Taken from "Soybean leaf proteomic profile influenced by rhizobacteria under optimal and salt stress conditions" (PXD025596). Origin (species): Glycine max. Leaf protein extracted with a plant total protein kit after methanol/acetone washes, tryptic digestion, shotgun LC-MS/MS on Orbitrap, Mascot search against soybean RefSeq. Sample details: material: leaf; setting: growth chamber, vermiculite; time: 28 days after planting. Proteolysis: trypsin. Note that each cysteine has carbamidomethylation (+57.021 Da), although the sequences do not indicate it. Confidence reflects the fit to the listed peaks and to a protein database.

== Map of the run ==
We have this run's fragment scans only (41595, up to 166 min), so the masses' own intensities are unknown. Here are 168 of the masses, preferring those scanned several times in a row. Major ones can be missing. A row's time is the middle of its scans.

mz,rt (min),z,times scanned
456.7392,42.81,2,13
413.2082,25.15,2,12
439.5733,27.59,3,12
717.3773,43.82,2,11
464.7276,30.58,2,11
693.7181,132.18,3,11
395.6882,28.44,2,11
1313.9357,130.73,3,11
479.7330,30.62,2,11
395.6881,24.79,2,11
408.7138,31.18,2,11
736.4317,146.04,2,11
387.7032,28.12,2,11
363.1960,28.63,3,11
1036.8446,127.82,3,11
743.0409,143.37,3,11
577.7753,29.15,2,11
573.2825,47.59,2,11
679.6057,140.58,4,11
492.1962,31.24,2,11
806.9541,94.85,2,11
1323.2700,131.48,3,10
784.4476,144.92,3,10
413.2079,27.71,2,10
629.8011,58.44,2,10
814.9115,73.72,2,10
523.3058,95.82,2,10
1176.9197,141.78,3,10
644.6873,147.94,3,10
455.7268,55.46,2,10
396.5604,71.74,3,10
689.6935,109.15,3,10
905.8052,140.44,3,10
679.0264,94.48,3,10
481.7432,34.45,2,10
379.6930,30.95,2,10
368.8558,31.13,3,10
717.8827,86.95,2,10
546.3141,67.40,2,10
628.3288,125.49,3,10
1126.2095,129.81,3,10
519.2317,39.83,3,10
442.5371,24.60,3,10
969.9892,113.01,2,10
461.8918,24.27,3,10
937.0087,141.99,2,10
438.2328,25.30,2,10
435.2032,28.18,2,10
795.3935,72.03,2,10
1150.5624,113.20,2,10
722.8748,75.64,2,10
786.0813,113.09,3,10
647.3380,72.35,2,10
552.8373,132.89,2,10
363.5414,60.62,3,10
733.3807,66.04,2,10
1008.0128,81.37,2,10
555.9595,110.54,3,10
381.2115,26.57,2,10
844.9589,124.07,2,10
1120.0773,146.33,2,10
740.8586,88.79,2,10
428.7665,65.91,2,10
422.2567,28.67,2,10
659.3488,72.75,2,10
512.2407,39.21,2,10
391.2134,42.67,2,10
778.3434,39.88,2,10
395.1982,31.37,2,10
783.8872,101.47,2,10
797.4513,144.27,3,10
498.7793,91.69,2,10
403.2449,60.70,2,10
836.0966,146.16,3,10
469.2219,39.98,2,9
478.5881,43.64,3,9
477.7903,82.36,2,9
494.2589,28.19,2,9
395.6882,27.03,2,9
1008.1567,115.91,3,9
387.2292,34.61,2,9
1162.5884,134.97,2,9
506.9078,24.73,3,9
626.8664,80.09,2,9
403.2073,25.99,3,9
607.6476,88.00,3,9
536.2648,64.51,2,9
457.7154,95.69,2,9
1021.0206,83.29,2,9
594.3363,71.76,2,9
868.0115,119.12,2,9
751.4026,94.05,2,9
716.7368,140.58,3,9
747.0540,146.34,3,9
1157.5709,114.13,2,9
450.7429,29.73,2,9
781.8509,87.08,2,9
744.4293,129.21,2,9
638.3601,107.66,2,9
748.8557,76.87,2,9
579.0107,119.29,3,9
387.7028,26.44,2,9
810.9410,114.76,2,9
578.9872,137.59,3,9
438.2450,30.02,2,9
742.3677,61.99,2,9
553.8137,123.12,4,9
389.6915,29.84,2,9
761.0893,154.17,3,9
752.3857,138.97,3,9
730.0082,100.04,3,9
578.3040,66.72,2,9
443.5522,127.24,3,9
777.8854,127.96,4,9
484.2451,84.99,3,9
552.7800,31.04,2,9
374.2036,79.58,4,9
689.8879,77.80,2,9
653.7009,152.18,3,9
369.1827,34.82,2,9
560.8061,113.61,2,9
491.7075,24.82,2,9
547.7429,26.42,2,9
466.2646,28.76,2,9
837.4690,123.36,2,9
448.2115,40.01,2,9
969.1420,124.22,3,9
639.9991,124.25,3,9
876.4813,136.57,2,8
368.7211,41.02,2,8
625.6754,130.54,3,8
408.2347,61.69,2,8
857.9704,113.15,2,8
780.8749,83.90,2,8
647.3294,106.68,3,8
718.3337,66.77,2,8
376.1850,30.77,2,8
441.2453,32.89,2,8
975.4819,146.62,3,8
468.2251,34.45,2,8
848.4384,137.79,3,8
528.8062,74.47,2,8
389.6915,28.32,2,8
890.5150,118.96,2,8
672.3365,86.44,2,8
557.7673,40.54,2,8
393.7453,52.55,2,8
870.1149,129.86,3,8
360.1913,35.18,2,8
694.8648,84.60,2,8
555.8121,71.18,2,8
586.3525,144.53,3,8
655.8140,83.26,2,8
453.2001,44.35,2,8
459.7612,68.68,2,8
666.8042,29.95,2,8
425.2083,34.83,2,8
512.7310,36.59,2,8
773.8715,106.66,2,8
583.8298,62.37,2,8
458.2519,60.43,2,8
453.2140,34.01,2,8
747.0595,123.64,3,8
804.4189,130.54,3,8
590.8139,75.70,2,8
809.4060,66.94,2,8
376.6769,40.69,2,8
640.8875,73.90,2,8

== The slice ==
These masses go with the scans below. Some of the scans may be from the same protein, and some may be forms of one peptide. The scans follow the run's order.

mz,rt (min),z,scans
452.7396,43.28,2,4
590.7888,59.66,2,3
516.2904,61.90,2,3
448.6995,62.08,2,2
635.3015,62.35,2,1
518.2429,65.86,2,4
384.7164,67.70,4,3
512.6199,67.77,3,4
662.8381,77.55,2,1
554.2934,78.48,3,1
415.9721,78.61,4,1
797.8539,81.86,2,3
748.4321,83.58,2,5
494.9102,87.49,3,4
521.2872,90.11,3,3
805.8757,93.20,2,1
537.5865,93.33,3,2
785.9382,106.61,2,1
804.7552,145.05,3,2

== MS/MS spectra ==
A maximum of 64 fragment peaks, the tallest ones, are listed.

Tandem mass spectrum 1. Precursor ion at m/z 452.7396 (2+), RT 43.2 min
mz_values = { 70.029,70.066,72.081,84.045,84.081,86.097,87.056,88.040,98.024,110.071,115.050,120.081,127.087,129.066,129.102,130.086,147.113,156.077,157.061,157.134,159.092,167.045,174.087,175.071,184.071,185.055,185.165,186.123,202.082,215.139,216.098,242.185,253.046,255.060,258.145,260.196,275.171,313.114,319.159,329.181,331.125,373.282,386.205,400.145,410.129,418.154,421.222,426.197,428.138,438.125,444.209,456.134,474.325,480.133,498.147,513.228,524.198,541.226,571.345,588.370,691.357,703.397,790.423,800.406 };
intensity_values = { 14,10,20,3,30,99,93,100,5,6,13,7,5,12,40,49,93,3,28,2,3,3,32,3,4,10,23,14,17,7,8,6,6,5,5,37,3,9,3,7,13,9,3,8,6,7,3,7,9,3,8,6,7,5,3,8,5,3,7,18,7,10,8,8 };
Plausible peptides:
* NSDNTLIK 99%
From: NAD-dependent epimerase/dehydratase domain-containing protein (LOC100806498, I1NIP8)
Explained peaks: y1 at 147.113 | y2 at 260.196 | y3 at 373.282 | y4 at 474.325 | y5 at 588.370 | y6 at 703.397 | y7 at 790.423 | b2 at 202.082 | y1-18 at 129.102 | y1-17 at 130.086 | y2-18 at 242.185 | y5-17 at 571.345 | b2-18 at 184.071 | b2-17 at 185.055 | a1 at 87.056 | a2 at 174.087 | int. TL at 215.139 | int. NT at 216.098 | int. DNT-18 at 313.114 | int. NTL at 329.181 | int. DNT at 331.125 | int. SDNT at 418.154 | int. DNTL at 444.209 | imm(K-17) at 84.081 | imm(L/I) at 86.097 | imm(D) at 88.040

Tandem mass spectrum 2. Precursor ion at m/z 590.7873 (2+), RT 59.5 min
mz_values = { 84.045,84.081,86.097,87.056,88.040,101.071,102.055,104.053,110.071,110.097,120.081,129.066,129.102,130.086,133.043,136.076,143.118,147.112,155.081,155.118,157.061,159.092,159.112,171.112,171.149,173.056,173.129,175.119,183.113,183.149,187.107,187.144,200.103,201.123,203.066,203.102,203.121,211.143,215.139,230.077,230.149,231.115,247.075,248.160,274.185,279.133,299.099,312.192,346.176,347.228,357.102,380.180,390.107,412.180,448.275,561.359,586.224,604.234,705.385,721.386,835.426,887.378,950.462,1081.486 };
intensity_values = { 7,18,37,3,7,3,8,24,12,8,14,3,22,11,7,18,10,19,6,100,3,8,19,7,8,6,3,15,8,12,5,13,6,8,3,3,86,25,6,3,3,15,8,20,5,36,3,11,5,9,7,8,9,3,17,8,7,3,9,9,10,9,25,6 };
Plausible peptides:
* VMDNCLTVTK 99%
From: a variant or close relative of NAD-dependent epimerase/dehydratase domain-containing protein (LOC100806498, I1NIP8)
Explained peaks: y1 at 147.112 | y2 at 248.160 | y3 at 347.228 | y4 at 448.275 | y5 at 561.359 | y6 at 721.386 | y7 at 835.426 | y8 at 950.462 | b2 at 231.115 | y1-18 at 129.102 | y1-17 at 130.086 | y2-18 at 230.149 | a2 at 203.121 | int. DNC at 390.107 | imm(K-17) at 84.081 | imm(L/I) at 86.097 | imm(N) at 87.056 | imm(D) at 88.040 | imm(M) at 104.053 | imm(C(cam)) at 133.043

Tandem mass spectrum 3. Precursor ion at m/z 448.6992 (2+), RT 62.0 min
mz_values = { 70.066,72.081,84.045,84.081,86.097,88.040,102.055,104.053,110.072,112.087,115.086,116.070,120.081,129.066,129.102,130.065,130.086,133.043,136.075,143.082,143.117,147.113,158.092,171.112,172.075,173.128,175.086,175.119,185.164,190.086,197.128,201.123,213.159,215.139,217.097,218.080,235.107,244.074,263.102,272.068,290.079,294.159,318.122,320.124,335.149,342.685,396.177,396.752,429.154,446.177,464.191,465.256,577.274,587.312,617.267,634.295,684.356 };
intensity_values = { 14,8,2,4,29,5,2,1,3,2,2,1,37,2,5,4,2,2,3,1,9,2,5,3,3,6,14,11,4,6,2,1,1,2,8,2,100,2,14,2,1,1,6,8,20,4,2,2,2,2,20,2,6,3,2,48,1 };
Plausible peptides:
* DFGIECR 99%
From: NAD-dependent epimerase/dehydratase domain-containing protein (LOC100806498, I1NIP8)
Explained peaks: y1 at 175.119 | y2 at 335.149 | y3 at 464.191 | y4 at 577.274 | y5 at 634.295 | b2 at 263.102 | b3 at 320.124 | y1-17 at 158.092 | y2-17 at 318.122 | y3-18 at 446.177 | y5-17 at 617.267 | a1 at 88.040 | a2 at 235.107 | int. GI-28 at 143.117 | int. GI at 171.112 | int. EC-18 at 272.068 | int. EC at 290.079 | imm(E-18) at 84.045 | imm(L/I) at 86.097 | imm(E) at 102.055 | imm(R-17) at 112.087 | imm(F) at 120.081 | imm(C(cam)) at 133.043

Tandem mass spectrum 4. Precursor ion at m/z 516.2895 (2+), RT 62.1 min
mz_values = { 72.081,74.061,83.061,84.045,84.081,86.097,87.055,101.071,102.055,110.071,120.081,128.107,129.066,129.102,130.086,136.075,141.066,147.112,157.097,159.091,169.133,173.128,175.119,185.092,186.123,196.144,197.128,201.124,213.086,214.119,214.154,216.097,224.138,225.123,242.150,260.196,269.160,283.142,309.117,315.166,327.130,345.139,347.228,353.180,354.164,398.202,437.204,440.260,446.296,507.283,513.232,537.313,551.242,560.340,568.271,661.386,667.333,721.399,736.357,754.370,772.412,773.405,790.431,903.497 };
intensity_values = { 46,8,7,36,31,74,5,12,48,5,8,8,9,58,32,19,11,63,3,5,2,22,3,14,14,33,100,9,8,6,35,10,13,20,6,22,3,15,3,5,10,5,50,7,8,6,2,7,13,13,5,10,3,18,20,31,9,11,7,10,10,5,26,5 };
Plausible peptides:
* QLETNVSLK 99%
From: NAD-dependent epimerase/dehydratase domain-containing protein (LOC100806498, I1NIP8)
Explained peaks: y1 at 147.112 | y2 at 260.196 | y3 at 347.228 | y4 at 446.296 | y5 at 560.340 | y6 at 661.386 | y7 at 790.431 | b2 at 242.150 | y1-18 at 129.102 | y1-17 at 130.086 | y7-18 at 772.412 | y7-17 at 773.405 | b2-18 at 224.138 | b2-17 at 225.123 | b3-18 at 353.180 | b3-17 at 354.164 | b5-18 at 568.271 | b6-18 at 667.333 | b7-18 at 754.370 | a1 at 101.071 | a2 at 214.154 | parent-18^2 at 507.283 | int. SL-28 at 173.128 | int. NV-28 at 186.123 | int. SL at 201.124 | int. NV at 214.119 | int. TN at 216.097 | int. TNV at 315.166 | int. ETN-18 at 327.130 | int. ETN at 345.139 | imm(V) at 72.081 | imm(T) at 74.061 | imm(E-18) at 84.045 | imm(K-17) at 84.081 | imm(L/I) at 86.097 | imm(N) at 87.055 | imm(E) at 102.055

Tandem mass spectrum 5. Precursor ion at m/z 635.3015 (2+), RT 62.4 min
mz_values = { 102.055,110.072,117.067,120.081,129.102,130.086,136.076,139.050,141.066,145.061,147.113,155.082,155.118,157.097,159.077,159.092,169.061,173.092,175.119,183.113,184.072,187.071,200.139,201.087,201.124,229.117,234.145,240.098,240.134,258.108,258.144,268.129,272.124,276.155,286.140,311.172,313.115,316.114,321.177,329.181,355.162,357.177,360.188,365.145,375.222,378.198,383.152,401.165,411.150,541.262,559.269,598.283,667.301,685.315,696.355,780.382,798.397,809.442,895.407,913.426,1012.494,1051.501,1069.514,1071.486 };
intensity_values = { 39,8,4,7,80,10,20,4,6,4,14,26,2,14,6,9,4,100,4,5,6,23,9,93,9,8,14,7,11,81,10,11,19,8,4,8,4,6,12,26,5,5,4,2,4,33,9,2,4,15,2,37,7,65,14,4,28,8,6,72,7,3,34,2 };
Plausible peptides:
* AEGVDLSGYGSSK 99%
From: a variant or close relative of NAD-dependent epimerase/dehydratase domain-containing protein (LOC100806498, I1NIP8)
Explained peaks: y1 at 147.113 | y2 at 234.145 | y3 at 321.177 | y4 at 378.198 | y5 at 541.262 | y6 at 598.283 | y7 at 685.315 | y8 at 798.397 | y9 at 913.426 | y10 at 1012.494 | y11 at 1069.514 | b2 at 201.087 | b3 at 258.108 | b4 at 357.177 | y1-18 at 129.102 | y1-17 at 130.086 | y4-18 at 360.188 | y7-18 at 667.301 | y8-18 at 780.382 | y9-18 at 895.407 | y11-18 at 1051.501 | b3-18 at 240.098 | a2 at 173.092 | a4 at 329.181 | int. SG-28 at 117.067 | int. SG at 145.061 | int. GV at 157.097 | int. EG-28 at 159.077 | int. EG-18 at 169.061 | int. LS-18 at 183.113 | int. EG at 187.071 | int. LS at 201.124 | int. DL at 229.117 | int. LSG-18 at 240.134 | int. LSG at 258.144 | int. EGV-18 at 268.129 | int. GVD at 272.124 | int. EGV at 286.140 | int. SGYG at 365.145 | int. EGVD at 401.165 | imm(E) at 102.055 | imm(Y) at 136.076

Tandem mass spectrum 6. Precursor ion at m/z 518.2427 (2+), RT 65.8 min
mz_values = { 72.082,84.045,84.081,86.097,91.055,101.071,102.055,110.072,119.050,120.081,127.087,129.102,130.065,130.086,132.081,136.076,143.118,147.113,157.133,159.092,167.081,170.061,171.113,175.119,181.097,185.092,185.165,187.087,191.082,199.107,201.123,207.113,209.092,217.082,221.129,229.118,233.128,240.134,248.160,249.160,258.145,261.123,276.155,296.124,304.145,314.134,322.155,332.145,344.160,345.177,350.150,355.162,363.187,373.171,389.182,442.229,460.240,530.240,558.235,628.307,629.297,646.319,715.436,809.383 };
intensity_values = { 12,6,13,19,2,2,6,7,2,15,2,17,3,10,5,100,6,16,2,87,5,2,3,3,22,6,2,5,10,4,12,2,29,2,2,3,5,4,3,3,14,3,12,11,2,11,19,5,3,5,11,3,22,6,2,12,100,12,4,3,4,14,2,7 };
Plausible peptides:
* EPYWPSEK 99%
From: NAD-dependent epimerase/dehydratase domain-containing protein (LOC100806498, I1NIP8)
Explained peaks: y1 at 147.113 | y2 at 276.155 | y3 at 363.187 | y4 at 460.240 | y5 at 646.319 | y6 at 809.383 | y1-18 at 129.102 | y1-17 at 130.086 | y2-18 at 258.145 | y3-18 at 345.177 | y4-18 at 442.229 | y5-18 at 628.307 | y5-17 at 629.297 | b2-18 at 209.092 | b4-18 at 558.235 | a1 at 102.055 | a2 at 199.107 | int. PS-18 at 167.081 | int. PS at 185.092 | int. SE at 217.082 | int. PY-28 at 233.128 | int. PY at 261.123 | int. PSE-18 at 296.124 | int. PSE at 314.134 | int. YW-28 at 322.155 | int. YW at 350.150 | imm(E-18) at 84.045 | imm(K-17) at 84.081 | imm(Y) at 136.076 | imm(W) at 159.092

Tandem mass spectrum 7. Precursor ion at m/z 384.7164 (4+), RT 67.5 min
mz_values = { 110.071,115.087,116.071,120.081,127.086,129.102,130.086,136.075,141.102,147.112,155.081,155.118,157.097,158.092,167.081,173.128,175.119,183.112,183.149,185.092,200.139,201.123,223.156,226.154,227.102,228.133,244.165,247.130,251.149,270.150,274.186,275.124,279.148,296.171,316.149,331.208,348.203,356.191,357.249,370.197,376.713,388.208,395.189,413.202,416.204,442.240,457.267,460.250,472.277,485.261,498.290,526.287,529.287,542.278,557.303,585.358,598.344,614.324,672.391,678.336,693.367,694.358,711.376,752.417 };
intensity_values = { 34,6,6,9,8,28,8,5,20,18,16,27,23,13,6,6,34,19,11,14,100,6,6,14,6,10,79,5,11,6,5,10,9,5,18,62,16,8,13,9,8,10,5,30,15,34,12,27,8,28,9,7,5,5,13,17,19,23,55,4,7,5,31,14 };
Plausible peptides:
* NIPIHHIPGPEGVR 99%
From: NAD-dependent epimerase/dehydratase domain-containing protein (LOC100806498, I1NIP8)
Explained peaks: y1 at 175.119 | y2 at 274.186 | y3 at 331.208 | y4 at 460.250 | y5 at 557.303 | y6 at 614.324 | y7 at 711.376 | y7^2 at 356.191 | b2 at 228.133 | y1-17 at 158.092 | y4-18 at 442.240 | y5-18^2 at 270.150 | y7-18 at 693.367 | a2 at 200.139 | int. PIH at 348.203 | int. IHH at 388.208 | int. PIHH at 485.261 | int. PIHHI at 598.344 | imm(H) at 110.071

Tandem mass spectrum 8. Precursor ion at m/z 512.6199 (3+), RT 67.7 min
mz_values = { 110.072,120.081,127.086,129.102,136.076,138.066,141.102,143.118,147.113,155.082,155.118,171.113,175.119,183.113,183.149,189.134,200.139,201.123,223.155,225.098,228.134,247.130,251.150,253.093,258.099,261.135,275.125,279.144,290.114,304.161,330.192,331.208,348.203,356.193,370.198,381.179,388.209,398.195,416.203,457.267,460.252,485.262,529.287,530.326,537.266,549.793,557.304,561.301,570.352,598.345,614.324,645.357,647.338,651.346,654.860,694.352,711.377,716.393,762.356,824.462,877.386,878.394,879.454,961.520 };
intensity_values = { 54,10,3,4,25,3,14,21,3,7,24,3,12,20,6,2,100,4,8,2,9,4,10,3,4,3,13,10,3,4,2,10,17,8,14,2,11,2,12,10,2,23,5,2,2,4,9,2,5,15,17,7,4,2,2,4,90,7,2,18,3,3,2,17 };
Same neutral mass as scan 7, at another charge and at about the same time. Shared peaks include that scan's b2, y1, y3, y4, y5, y6, y7 and y7^2.
Plausible peptides:
* NIPIHHIPGPEGVR 99%
From: NAD-dependent epimerase/dehydratase domain-containing protein (LOC100806498, I1NIP8)
Explained peaks: y1 at 175.119 | y3 at 331.208 | y4 at 460.252 | y5 at 557.304 | y6 at 614.324 | y7 at 711.377 | y7^2 at 356.193 | y8 at 824.462 | y9 at 961.520 | y10^2 at 549.793 | y12^2 at 654.860 | b2 at 228.134 | y7-17 at 694.352 | a2 at 200.139 | int. PG-28 at 127.086 | int. PG at 155.082 | int. IH-28 at 223.155 | int. HH-28 at 247.130 | int. IH at 251.150 | int. HH at 275.125 | int. PIH at 348.203 | int. PGPE at 381.179 | int. IHH at 388.209 | int. PIHH at 485.262 | int. PGPEGV at 537.266 | int. PIHHI at 598.345 | imm(H) at 110.072

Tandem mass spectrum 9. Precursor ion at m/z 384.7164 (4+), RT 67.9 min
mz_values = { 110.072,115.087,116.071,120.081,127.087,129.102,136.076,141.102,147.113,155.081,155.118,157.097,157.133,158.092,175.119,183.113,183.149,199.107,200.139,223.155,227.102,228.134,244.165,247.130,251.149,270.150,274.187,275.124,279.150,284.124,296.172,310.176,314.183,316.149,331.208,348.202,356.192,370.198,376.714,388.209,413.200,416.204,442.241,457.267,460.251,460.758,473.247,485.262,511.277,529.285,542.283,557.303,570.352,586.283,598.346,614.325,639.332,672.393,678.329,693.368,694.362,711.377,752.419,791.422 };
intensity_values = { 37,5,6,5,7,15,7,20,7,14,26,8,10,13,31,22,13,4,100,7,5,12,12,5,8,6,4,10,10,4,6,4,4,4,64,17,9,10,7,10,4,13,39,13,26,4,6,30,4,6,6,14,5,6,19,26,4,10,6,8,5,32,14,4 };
Same precursor as scan 7 and at about the same time. The peaks in common include scan 7's y1, y2, y3, y4, y5, y6, y7 and y7^2.
Plausible peptides:
* NIPIHHIPGPEGVR 99%
From: NAD-dependent epimerase/dehydratase domain-containing protein (LOC100806498, I1NIP8)
Explained peaks: y1 at 175.119 | y2 at 274.187 | y3 at 331.208 | y4 at 460.251 | y5 at 557.303 | y6 at 614.325 | y7 at 711.377 | y7^2 at 356.192 | b2 at 228.134 | y1-17 at 158.092 | y3-17 at 314.183 | y4-18 at 442.241 | y5-18^2 at 270.150 | y7-18 at 693.368 | a2 at 200.139 | int. PG-28 at 127.087 | int. GV-28 at 129.102 | int. PG at 155.081 | int. GV at 157.097 | int. PE-28 at 199.107 | int. IH-28 at 223.155 | int. PE at 227.102 | int. HH-28 at 247.130 | int. IH at 251.149 | int. HH at 275.124 | int. GPE at 284.124 | int. PIH at 348.202 | int. IHH at 388.209 | int. PIHH at 485.262 | int. PIHHI at 598.346 | imm(H) at 110.072

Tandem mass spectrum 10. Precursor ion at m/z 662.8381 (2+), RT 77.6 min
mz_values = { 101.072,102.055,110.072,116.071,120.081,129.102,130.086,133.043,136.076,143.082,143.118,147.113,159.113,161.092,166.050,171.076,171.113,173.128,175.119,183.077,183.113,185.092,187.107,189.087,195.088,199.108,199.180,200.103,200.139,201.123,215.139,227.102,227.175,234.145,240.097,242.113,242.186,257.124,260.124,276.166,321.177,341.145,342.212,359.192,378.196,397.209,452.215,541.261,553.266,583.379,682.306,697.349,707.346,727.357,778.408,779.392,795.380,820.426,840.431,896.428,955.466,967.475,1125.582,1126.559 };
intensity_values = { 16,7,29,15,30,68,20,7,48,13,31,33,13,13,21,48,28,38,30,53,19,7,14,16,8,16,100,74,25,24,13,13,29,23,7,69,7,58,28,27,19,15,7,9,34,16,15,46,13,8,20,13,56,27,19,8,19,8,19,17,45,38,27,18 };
Plausible peptides:
* AQGIDISVYGSSK 99%
From: NAD-dependent epimerase/dehydratase domain-containing protein (LOC100806498, I1NIP8)
Explained peaks: y1 at 147.113 | y2 at 234.145 | y3 at 321.177 | y4 at 378.196 | y5 at 541.261 | y7 at 727.357 | y9 at 955.466 | y11 at 1125.582 | b2 at 200.103 | b3 at 257.124 | y1-18 at 129.102 | y1-17 at 130.086 | b2-17 at 183.077 | b3-17 at 240.097 | imm(Q) at 101.072 | imm(Y) at 136.076
Likely co-fragmented peptide: STAVATIETMSSK, 2+, precursor 663.34. Ions: b2 at 189.087 | b3 at 260.124 | b4 at 359.192 | y4 at 452.215 | y5 at 553.266 | y6 at 682.306 | y9 at 967.475

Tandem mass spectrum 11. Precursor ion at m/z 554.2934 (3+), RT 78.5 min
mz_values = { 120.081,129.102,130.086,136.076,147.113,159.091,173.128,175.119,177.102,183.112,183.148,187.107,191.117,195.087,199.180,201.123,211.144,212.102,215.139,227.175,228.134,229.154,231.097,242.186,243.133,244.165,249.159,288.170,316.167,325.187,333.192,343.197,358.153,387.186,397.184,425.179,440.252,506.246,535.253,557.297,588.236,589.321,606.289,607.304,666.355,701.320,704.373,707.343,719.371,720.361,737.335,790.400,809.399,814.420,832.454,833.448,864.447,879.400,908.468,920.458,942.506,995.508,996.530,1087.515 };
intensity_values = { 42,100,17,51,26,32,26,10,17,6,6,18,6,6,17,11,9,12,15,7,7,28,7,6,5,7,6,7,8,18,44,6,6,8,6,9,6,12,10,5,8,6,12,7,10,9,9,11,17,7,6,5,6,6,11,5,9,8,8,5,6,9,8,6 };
Plausible peptides:
* LKTEGHYIIASDWK 99%
From: NAD-dependent epimerase/dehydratase domain-containing protein (LOC100806498, I1NIP8)
Explained peaks: y1 at 147.113 | y2 at 333.192 | y4 at 535.253 | y5 at 606.289 | y6 at 719.371 | y7 at 832.454 | b2 at 242.186 | b6 at 666.355 | b8 at 942.506 | y1-18 at 129.102 | y1-17 at 130.086 | y2-17 at 316.167 | int. GHY at 358.153 | int. IASD at 387.186 | int. TEGH at 425.179 | imm(Y) at 136.076 | imm(W) at 159.091

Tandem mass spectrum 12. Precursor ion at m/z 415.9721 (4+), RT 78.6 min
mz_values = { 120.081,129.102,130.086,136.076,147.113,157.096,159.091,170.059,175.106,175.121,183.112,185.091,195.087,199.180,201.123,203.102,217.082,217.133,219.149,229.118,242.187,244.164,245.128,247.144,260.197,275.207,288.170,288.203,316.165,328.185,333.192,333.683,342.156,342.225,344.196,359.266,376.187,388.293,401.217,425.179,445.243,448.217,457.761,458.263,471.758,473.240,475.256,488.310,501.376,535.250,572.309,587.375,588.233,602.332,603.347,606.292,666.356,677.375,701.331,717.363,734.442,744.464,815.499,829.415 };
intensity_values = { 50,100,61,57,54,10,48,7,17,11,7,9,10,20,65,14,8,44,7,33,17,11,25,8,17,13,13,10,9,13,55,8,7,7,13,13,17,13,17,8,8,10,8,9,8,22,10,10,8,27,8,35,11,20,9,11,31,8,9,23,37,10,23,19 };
Same neutral mass as scan 11, in a different charge state and at about the same time. The peaks in common include that scan's b2, b6, y1, y2, y4 and y5.
Plausible peptides:
* LKTEGHYIIASDWK 99%
From: NAD-dependent epimerase/dehydratase domain-containing protein (LOC100806498, I1NIP8)
Explained peaks: y1 at 147.113 | y2 at 333.192 | y3 at 448.217 | y4 at 535.250 | y5 at 606.292 | b2 at 242.187 | b6 at 666.356 | b6^2 at 333.683 | b7 at 829.415 | b8^2 at 471.758 | y1-18 at 129.102 | y1-17 at 130.086 | y2-17 at 316.165 | y12-18^2 at 701.331 | int. TEGH at 425.179 | imm(Y) at 136.076 | imm(W) at 159.091
Likely co-fragmented peptide: TTDIANEILKK, 3+, precursor 415.91. Ions: b2 at 203.102 | y2 at 275.207 | y3 at 388.293 | y4 at 501.376 | y6 at 744.464 | y7 at 815.499

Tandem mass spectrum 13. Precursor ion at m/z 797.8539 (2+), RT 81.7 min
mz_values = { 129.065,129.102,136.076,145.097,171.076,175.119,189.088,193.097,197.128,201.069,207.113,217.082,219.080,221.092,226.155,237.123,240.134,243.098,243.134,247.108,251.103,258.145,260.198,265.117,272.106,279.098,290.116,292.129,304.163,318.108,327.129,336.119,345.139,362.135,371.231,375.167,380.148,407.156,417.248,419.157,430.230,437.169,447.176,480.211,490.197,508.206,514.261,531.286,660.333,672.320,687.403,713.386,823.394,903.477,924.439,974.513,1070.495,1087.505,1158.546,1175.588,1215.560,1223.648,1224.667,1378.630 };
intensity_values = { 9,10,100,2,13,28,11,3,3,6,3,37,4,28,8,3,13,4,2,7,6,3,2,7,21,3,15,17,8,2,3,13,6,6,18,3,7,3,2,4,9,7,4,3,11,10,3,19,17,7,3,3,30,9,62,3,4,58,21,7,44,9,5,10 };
Plausible peptides:
* TDYGAYTYENLER 99%
From: NAD-dependent epimerase/dehydratase domain-containing protein (LOC100806498, I1NIP8)
Explained peaks: y1 at 175.119 | y2 at 304.163 | y3 at 417.248 | y4 at 531.286 | y5 at 660.333 | y6 at 823.394 | y7 at 924.439 | y8 at 1087.505 | y9 at 1158.546 | y10 at 1215.560 | y11 at 1378.630 | b2 at 217.082 | b3 at 380.148 | b4 at 437.169 | b5 at 508.206 | y4-17 at 514.261 | y8-17 at 1070.495 | b3-18 at 362.135 | b4-18 at 419.157 | b5-18 at 490.197 | a2 at 189.088 | a5 at 480.211 | int. GA at 129.065 | int. YG-28 at 193.097 | int. YG at 221.092 | int. YT-28 at 237.123 | int. LE at 243.134 | int. YT-18 at 247.108 | int. DY-28 at 251.103 | int. YT at 265.117 | int. DY at 279.098 | int. YGA at 292.129 | int. DYG at 336.119 | int. YEN at 407.156 | imm(Y) at 136.076
Likely co-fragmented peptide: MSAMSNATDNAIELK, 2+, precursor 798.37. Ions: b2 at 219.080 | y2 at 260.198 | b3 at 290.116 | y6 at 687.403 | y8 at 903.477 | y9 at 974.513 | y11 at 1175.588

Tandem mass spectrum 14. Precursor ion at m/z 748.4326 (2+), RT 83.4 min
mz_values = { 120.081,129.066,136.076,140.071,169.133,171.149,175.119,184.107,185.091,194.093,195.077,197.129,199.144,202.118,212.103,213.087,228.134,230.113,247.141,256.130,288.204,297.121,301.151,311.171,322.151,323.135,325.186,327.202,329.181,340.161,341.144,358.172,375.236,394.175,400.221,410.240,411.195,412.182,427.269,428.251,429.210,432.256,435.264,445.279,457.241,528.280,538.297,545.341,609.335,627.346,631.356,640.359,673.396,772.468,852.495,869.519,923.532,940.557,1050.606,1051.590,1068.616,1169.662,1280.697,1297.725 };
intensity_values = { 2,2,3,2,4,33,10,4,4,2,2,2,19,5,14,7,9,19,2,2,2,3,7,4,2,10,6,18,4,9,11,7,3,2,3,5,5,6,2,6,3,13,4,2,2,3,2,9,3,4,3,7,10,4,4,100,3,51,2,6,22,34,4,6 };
Plausible peptides:
* VVQTQAPVQLGSLR 99%
From: NAD-dependent epimerase/dehydratase domain-containing protein (LOC100806498, I1NIP8)
Explained peaks: y1 at 175.119 | y2 at 288.204 | y3 at 375.236 | y4 at 432.256 | y5 at 545.341 | y6 at 673.396 | y7 at 772.468 | y8 at 869.519 | y8^2 at 435.264 | y9 at 940.557 | y10 at 1068.616 | y11 at 1169.662 | y12 at 1297.725 | b2 at 199.144 | b3 at 327.202 | b4 at 428.251 | b6 at 627.346 | y8-17 at 852.495 | y9-17 at 923.532 | y10-18 at 1050.606 | y10-17 at 1051.590 | y12-17 at 1280.697 | y12-18^2 at 640.359 | b4-18 at 410.240 | b5-18 at 538.297 | b6-18 at 609.335 | a2 at 171.149 | int. PV-28 at 169.133 | int. PV at 197.129 | int. QT-28 at 202.118 | int. QT-18 at 212.103 | int. VQ at 228.134 | int. QT at 230.113 | int. TQA at 301.151 | int. VQT-18 at 311.171 | int. PVQ at 325.186 | int. VQT at 329.181 | int. QTQ-18 at 340.161 | int. QTQ at 358.172 | int. QTQA at 429.210 | int. VQTQ at 457.241

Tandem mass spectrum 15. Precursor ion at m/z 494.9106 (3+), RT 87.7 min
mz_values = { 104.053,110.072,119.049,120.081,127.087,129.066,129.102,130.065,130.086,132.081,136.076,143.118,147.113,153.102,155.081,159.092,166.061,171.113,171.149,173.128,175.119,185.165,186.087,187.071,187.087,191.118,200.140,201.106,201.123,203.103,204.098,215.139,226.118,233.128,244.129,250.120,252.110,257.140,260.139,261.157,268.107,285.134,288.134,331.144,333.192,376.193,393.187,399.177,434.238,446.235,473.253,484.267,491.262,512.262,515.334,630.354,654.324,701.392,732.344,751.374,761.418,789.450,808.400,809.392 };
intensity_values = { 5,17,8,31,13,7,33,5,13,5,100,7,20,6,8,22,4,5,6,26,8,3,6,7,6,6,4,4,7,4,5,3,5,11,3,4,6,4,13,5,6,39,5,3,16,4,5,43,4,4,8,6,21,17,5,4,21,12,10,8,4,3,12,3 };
Plausible peptides:
* FHNIYGPYGTWK 99%
From: a variant or close relative of NAD-dependent epimerase/dehydratase domain-containing protein (LOC100806498, I1NIP8)
Explained peaks: y1 at 147.113 | y2 at 333.192 | y3 at 434.238 | y4 at 491.262 | y5 at 654.324 | y6 at 751.374 | y6^2 at 376.193 | y7 at 808.400 | b2 at 285.134 | b3 at 399.177 | b4 at 512.262 | b6 at 732.344 | y1-18 at 129.102 | y1-17 at 130.086 | y4-18 at 473.253 | a2 at 257.140 | a4 at 484.267 | int. GP-28 at 127.087 | int. GP at 155.081 | int. HN at 252.110 | int. TW-28 at 260.139 | int. TW at 288.134 | imm(H) at 110.072 | imm(F) at 120.081 | imm(Y) at 136.076 | imm(W) at 159.092

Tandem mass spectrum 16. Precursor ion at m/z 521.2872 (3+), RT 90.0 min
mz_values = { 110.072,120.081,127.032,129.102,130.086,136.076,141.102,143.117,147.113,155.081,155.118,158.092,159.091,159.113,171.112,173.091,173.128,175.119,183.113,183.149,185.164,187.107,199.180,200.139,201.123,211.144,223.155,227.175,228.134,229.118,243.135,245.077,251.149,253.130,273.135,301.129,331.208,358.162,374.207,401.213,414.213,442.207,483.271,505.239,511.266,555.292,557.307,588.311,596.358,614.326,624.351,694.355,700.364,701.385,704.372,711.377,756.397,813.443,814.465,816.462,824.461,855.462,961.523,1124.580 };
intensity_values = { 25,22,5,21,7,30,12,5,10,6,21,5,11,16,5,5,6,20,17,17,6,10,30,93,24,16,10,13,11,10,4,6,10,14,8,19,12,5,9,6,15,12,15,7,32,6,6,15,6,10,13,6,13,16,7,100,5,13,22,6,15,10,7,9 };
Plausible peptides:
* NIPIYHIPGPEGVR 99%
From: a variant or close relative of NAD-dependent epimerase/dehydratase domain-containing protein (LOC100806498, I1NIP8)
Explained peaks: y1 at 175.119 | y3 at 331.208 | y5 at 557.307 | y6 at 614.326 | y7 at 711.377 | y8 at 824.461 | y9 at 961.523 | y10 at 1124.580 | y13^3 at 483.271 | b2 at 228.134 | y1-17 at 158.092 | y7-17 at 694.355 | a2 at 200.139 | int. PIY at 374.207 | int. IYH at 414.213 | int. PIYH at 511.266 | int. PIYHI at 624.351 | imm(H) at 110.072 | imm(Y) at 136.076

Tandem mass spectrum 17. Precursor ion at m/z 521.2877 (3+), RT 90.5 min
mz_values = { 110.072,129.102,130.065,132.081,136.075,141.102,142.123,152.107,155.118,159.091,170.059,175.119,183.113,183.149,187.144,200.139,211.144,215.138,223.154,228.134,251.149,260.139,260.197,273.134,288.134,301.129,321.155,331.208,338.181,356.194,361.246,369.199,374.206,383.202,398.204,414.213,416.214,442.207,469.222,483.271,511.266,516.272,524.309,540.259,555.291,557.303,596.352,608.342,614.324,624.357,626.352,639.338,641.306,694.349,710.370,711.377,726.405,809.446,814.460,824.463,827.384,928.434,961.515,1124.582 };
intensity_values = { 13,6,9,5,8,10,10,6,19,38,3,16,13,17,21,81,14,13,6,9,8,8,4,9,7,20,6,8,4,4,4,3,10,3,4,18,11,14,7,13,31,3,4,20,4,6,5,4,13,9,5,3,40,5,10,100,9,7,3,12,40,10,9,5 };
Same precursor as scan 16. The peaks in common include that scan's y3, y5, y6, y7, y8, y9, y10 and y13^3.
Plausible peptides:
* NIPIYHIPGPEGVR 99%
From: a variant or close relative of NAD-dependent epimerase/dehydratase domain-containing protein (LOC100806498, I1NIP8)
Explained peaks: y1 at 175.119 | y3 at 331.208 | y5 at 557.303 | y6 at 614.324 | y7 at 711.377 | y7^2 at 356.194 | y8 at 824.463 | y9 at 961.515 | y10 at 1124.582 | y13^3 at 483.271 | b2 at 228.134 | y7-17 at 694.349 | a2 at 200.139 | int. PIY at 374.206 | int. IYH at 414.213 | int. PIYH at 511.266 | imm(H) at 110.072 | imm(Y) at 136.075
Likely co-fragmented peptide: DKATPLQVADYTLK, 3+, precursor 521.62. Ions: y2 at 260.197 | y3 at 361.246 | b4 at 416.214 | y4 at 524.309 | b6 at 626.352 | y5 at 639.338 | y6 at 710.370

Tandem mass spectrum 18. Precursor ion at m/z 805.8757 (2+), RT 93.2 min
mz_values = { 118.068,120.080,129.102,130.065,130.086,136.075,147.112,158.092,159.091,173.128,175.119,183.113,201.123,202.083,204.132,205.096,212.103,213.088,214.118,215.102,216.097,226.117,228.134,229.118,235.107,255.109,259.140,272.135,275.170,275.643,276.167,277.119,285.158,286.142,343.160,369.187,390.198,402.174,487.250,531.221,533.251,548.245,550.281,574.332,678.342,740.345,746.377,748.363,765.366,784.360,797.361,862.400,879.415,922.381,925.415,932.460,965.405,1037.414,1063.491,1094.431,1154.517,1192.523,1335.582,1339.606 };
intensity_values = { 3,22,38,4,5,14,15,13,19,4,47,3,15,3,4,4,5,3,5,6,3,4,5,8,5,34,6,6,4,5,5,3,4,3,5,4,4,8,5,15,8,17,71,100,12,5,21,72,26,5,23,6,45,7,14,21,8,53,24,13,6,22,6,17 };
Plausible peptides:
* DRFEMWGDGLQTR 99%
From: NAD-dependent epimerase/dehydratase domain-containing protein (LOC100806498, I1NIP8)
Explained peaks: y1 at 175.119 | y2 at 276.167 | y5 at 574.332 | y7 at 746.377 | y8 at 932.460 | y9 at 1063.491 | y10 at 1192.523 | y11 at 1339.606 | y12^2 at 748.363 | b2 at 272.135 | b4 at 548.245 | b7 at 922.381 | b8 at 1037.414 | b9 at 1094.431 | b11 at 1335.582 | y1-17 at 158.092 | y2-17 at 259.140 | b2-17 at 255.109 | b3-17 at 402.174 | b4-17 at 531.221 | parent-17^2 at 797.361 | int. FE at 277.119 | int. DGL at 286.142 | int. GDGL at 343.160 | imm(F) at 120.080 | imm(W) at 159.091

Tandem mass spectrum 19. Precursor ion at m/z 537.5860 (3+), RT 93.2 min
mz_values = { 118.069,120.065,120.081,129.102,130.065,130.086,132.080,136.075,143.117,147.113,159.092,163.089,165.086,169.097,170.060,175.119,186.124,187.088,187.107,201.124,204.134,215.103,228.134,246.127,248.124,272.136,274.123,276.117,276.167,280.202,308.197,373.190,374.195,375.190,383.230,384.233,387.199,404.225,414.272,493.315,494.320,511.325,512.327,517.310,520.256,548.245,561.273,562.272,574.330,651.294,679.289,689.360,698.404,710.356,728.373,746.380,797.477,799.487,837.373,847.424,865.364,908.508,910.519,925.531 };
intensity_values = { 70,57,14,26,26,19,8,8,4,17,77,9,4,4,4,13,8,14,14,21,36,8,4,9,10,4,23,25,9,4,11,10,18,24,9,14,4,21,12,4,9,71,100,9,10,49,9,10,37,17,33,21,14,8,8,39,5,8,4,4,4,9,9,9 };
The same neutral mass as scan 18, at another charge and at about the same time. Shared peaks include scan 18's b2, b4, y1, y2, y5 and y7.
Plausible peptides:
* DRFEMWGDGLQTR 99%
From: NAD-dependent epimerase/dehydratase domain-containing protein (LOC100806498, I1NIP8)
Explained peaks: y1 at 175.119 | y2 at 276.167 | y3 at 404.225 | y4 at 517.310 | y5 at 574.330 | y6 at 689.360 | y7 at 746.380 | b2 at 272.136 | b4 at 548.245 | b5 at 679.289 | b6 at 865.364 | y3-17 at 387.199 | y7-18 at 728.373 | a4 at 520.256 | a5 at 651.294 | a6 at 837.373 | imm(F) at 120.081 | imm(W) at 159.092

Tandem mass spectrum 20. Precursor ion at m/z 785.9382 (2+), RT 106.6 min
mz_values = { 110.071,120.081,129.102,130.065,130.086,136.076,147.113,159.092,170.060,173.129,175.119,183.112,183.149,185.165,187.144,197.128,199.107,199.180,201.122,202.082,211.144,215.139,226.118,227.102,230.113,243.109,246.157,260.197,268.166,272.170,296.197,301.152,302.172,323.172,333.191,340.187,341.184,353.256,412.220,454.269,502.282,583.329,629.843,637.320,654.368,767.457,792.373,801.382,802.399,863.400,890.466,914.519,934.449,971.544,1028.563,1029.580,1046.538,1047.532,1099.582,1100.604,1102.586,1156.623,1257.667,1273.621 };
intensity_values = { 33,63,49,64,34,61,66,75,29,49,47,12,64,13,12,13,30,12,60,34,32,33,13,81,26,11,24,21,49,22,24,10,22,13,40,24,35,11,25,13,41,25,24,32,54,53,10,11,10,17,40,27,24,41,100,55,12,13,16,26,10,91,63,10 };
Plausible peptides:
* ISITGAGGFIASHIAR 99%
From: NAD-dependent epimerase/dehydratase domain-containing protein (LOC100806498, I1NIP8)
Explained peaks: y1 at 175.119 | y2 at 246.157 | y5 at 583.329 | y6 at 654.368 | y7 at 767.457 | y8 at 914.519 | y9 at 971.544 | y10 at 1028.563 | y12 at 1156.623 | y13 at 1257.667 | b2 at 201.122 | b2-18 at 183.112 | b3-18 at 296.197 | b5-18 at 454.269 | a2 at 173.129 | int. TGA at 230.113 | int. GAGG at 243.109 | int. SIT at 302.172 | imm(H) at 110.071 | imm(F) at 120.081

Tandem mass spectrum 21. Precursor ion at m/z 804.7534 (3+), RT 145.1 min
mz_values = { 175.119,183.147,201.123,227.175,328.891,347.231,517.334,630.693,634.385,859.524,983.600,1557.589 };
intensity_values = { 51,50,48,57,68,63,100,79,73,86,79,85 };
Plausible peptides:
* LLSSPSPPSFTFLTRFESATAR 40%
From: Urease accessory protein UreH-like transmembrane domain-containing protein (LOC100812030, I1K6Y6), if the peptide is right
Explained peaks: y1 at 175.119 | b2 at 227.175

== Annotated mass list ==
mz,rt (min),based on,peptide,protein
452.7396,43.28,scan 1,NSDNTLIK,NAD-dependent epimerase/dehydratase domain-containing protein (I1NIP8)
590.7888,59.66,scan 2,VMDNCLTVTK,a variant or close relative of NAD-dependent epimerase/dehydratase domain-containing protein (I1NIP8)
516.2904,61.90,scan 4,QLETNVSLK,NAD-dependent epimerase/dehydratase domain-containing protein (I1NIP8)
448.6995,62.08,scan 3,DFGIECR,NAD-dependent epimerase/dehydratase domain-containing protein (I1NIP8)
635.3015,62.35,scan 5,AEGVDLSGYGSSK,a variant or close relative of NAD-dependent epimerase/dehydratase domain-containing protein (I1NIP8)
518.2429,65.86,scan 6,EPYWPSEK,NAD-dependent epimerase/dehydratase domain-containing protein (I1NIP8)
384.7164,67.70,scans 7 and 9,NIPIHHIPGPEGVR,NAD-dependent epimerase/dehydratase domain-containing protein (I1NIP8)
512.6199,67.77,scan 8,NIPIHHIPGPEGVR,NAD-dependent epimerase/dehydratase domain-containing protein (I1NIP8)
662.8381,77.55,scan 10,AQGIDISVYGSSK,NAD-dependent epimerase/dehydratase domain-containing protein (I1NIP8)
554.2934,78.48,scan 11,LKTEGHYIIASDWK,NAD-dependent epimerase/dehydratase domain-containing protein (I1NIP8)
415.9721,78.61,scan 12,LKTEGHYIIASDWK,NAD-dependent epimerase/dehydratase domain-containing protein (I1NIP8)
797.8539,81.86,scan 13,TDYGAYTYENLER,NAD-dependent epimerase/dehydratase domain-containing protein (I1NIP8)
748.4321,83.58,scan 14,VVQTQAPVQLGSLR,NAD-dependent epimerase/dehydratase domain-containing protein (I1NIP8)
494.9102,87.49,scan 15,FHNIYGPYGTWK,a variant or close relative of NAD-dependent epimerase/dehydratase domain-containing protein (I1NIP8)
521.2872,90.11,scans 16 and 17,NIPIYHIPGPEGVR,a variant or close relative of NAD-dependent epimerase/dehydratase domain-containing protein (I1NIP8)
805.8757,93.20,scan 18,DRFEMWGDGLQTR,NAD-dependent epimerase/dehydratase domain-containing protein (I1NIP8)
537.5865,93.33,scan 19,DRFEMWGDGLQTR,NAD-dependent epimerase/dehydratase domain-containing protein (I1NIP8)
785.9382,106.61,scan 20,ISITGAGGFIASHIAR,NAD-dependent epimerase/dehydratase domain-containing protein (I1NIP8)
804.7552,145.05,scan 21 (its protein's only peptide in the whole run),LLSSPSPPSFTFLTRFESATAR (only a guess),"Urease accessory protein UreH-like transmembrane domain-containing protein (I1K6Y6), if the peptide is right (rests on one peptide)"

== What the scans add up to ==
- Scans 1, 2, 3, 4, 5, 6, 7, 8, 9, 10, 11, 12, 13, 14, 15, 16, 17, 18, 19 and 20: 15 peptides of NAD-dependent epimerase/dehydratase domain-containing protein (LOC100806498, I1NIP8) or of its close relatives.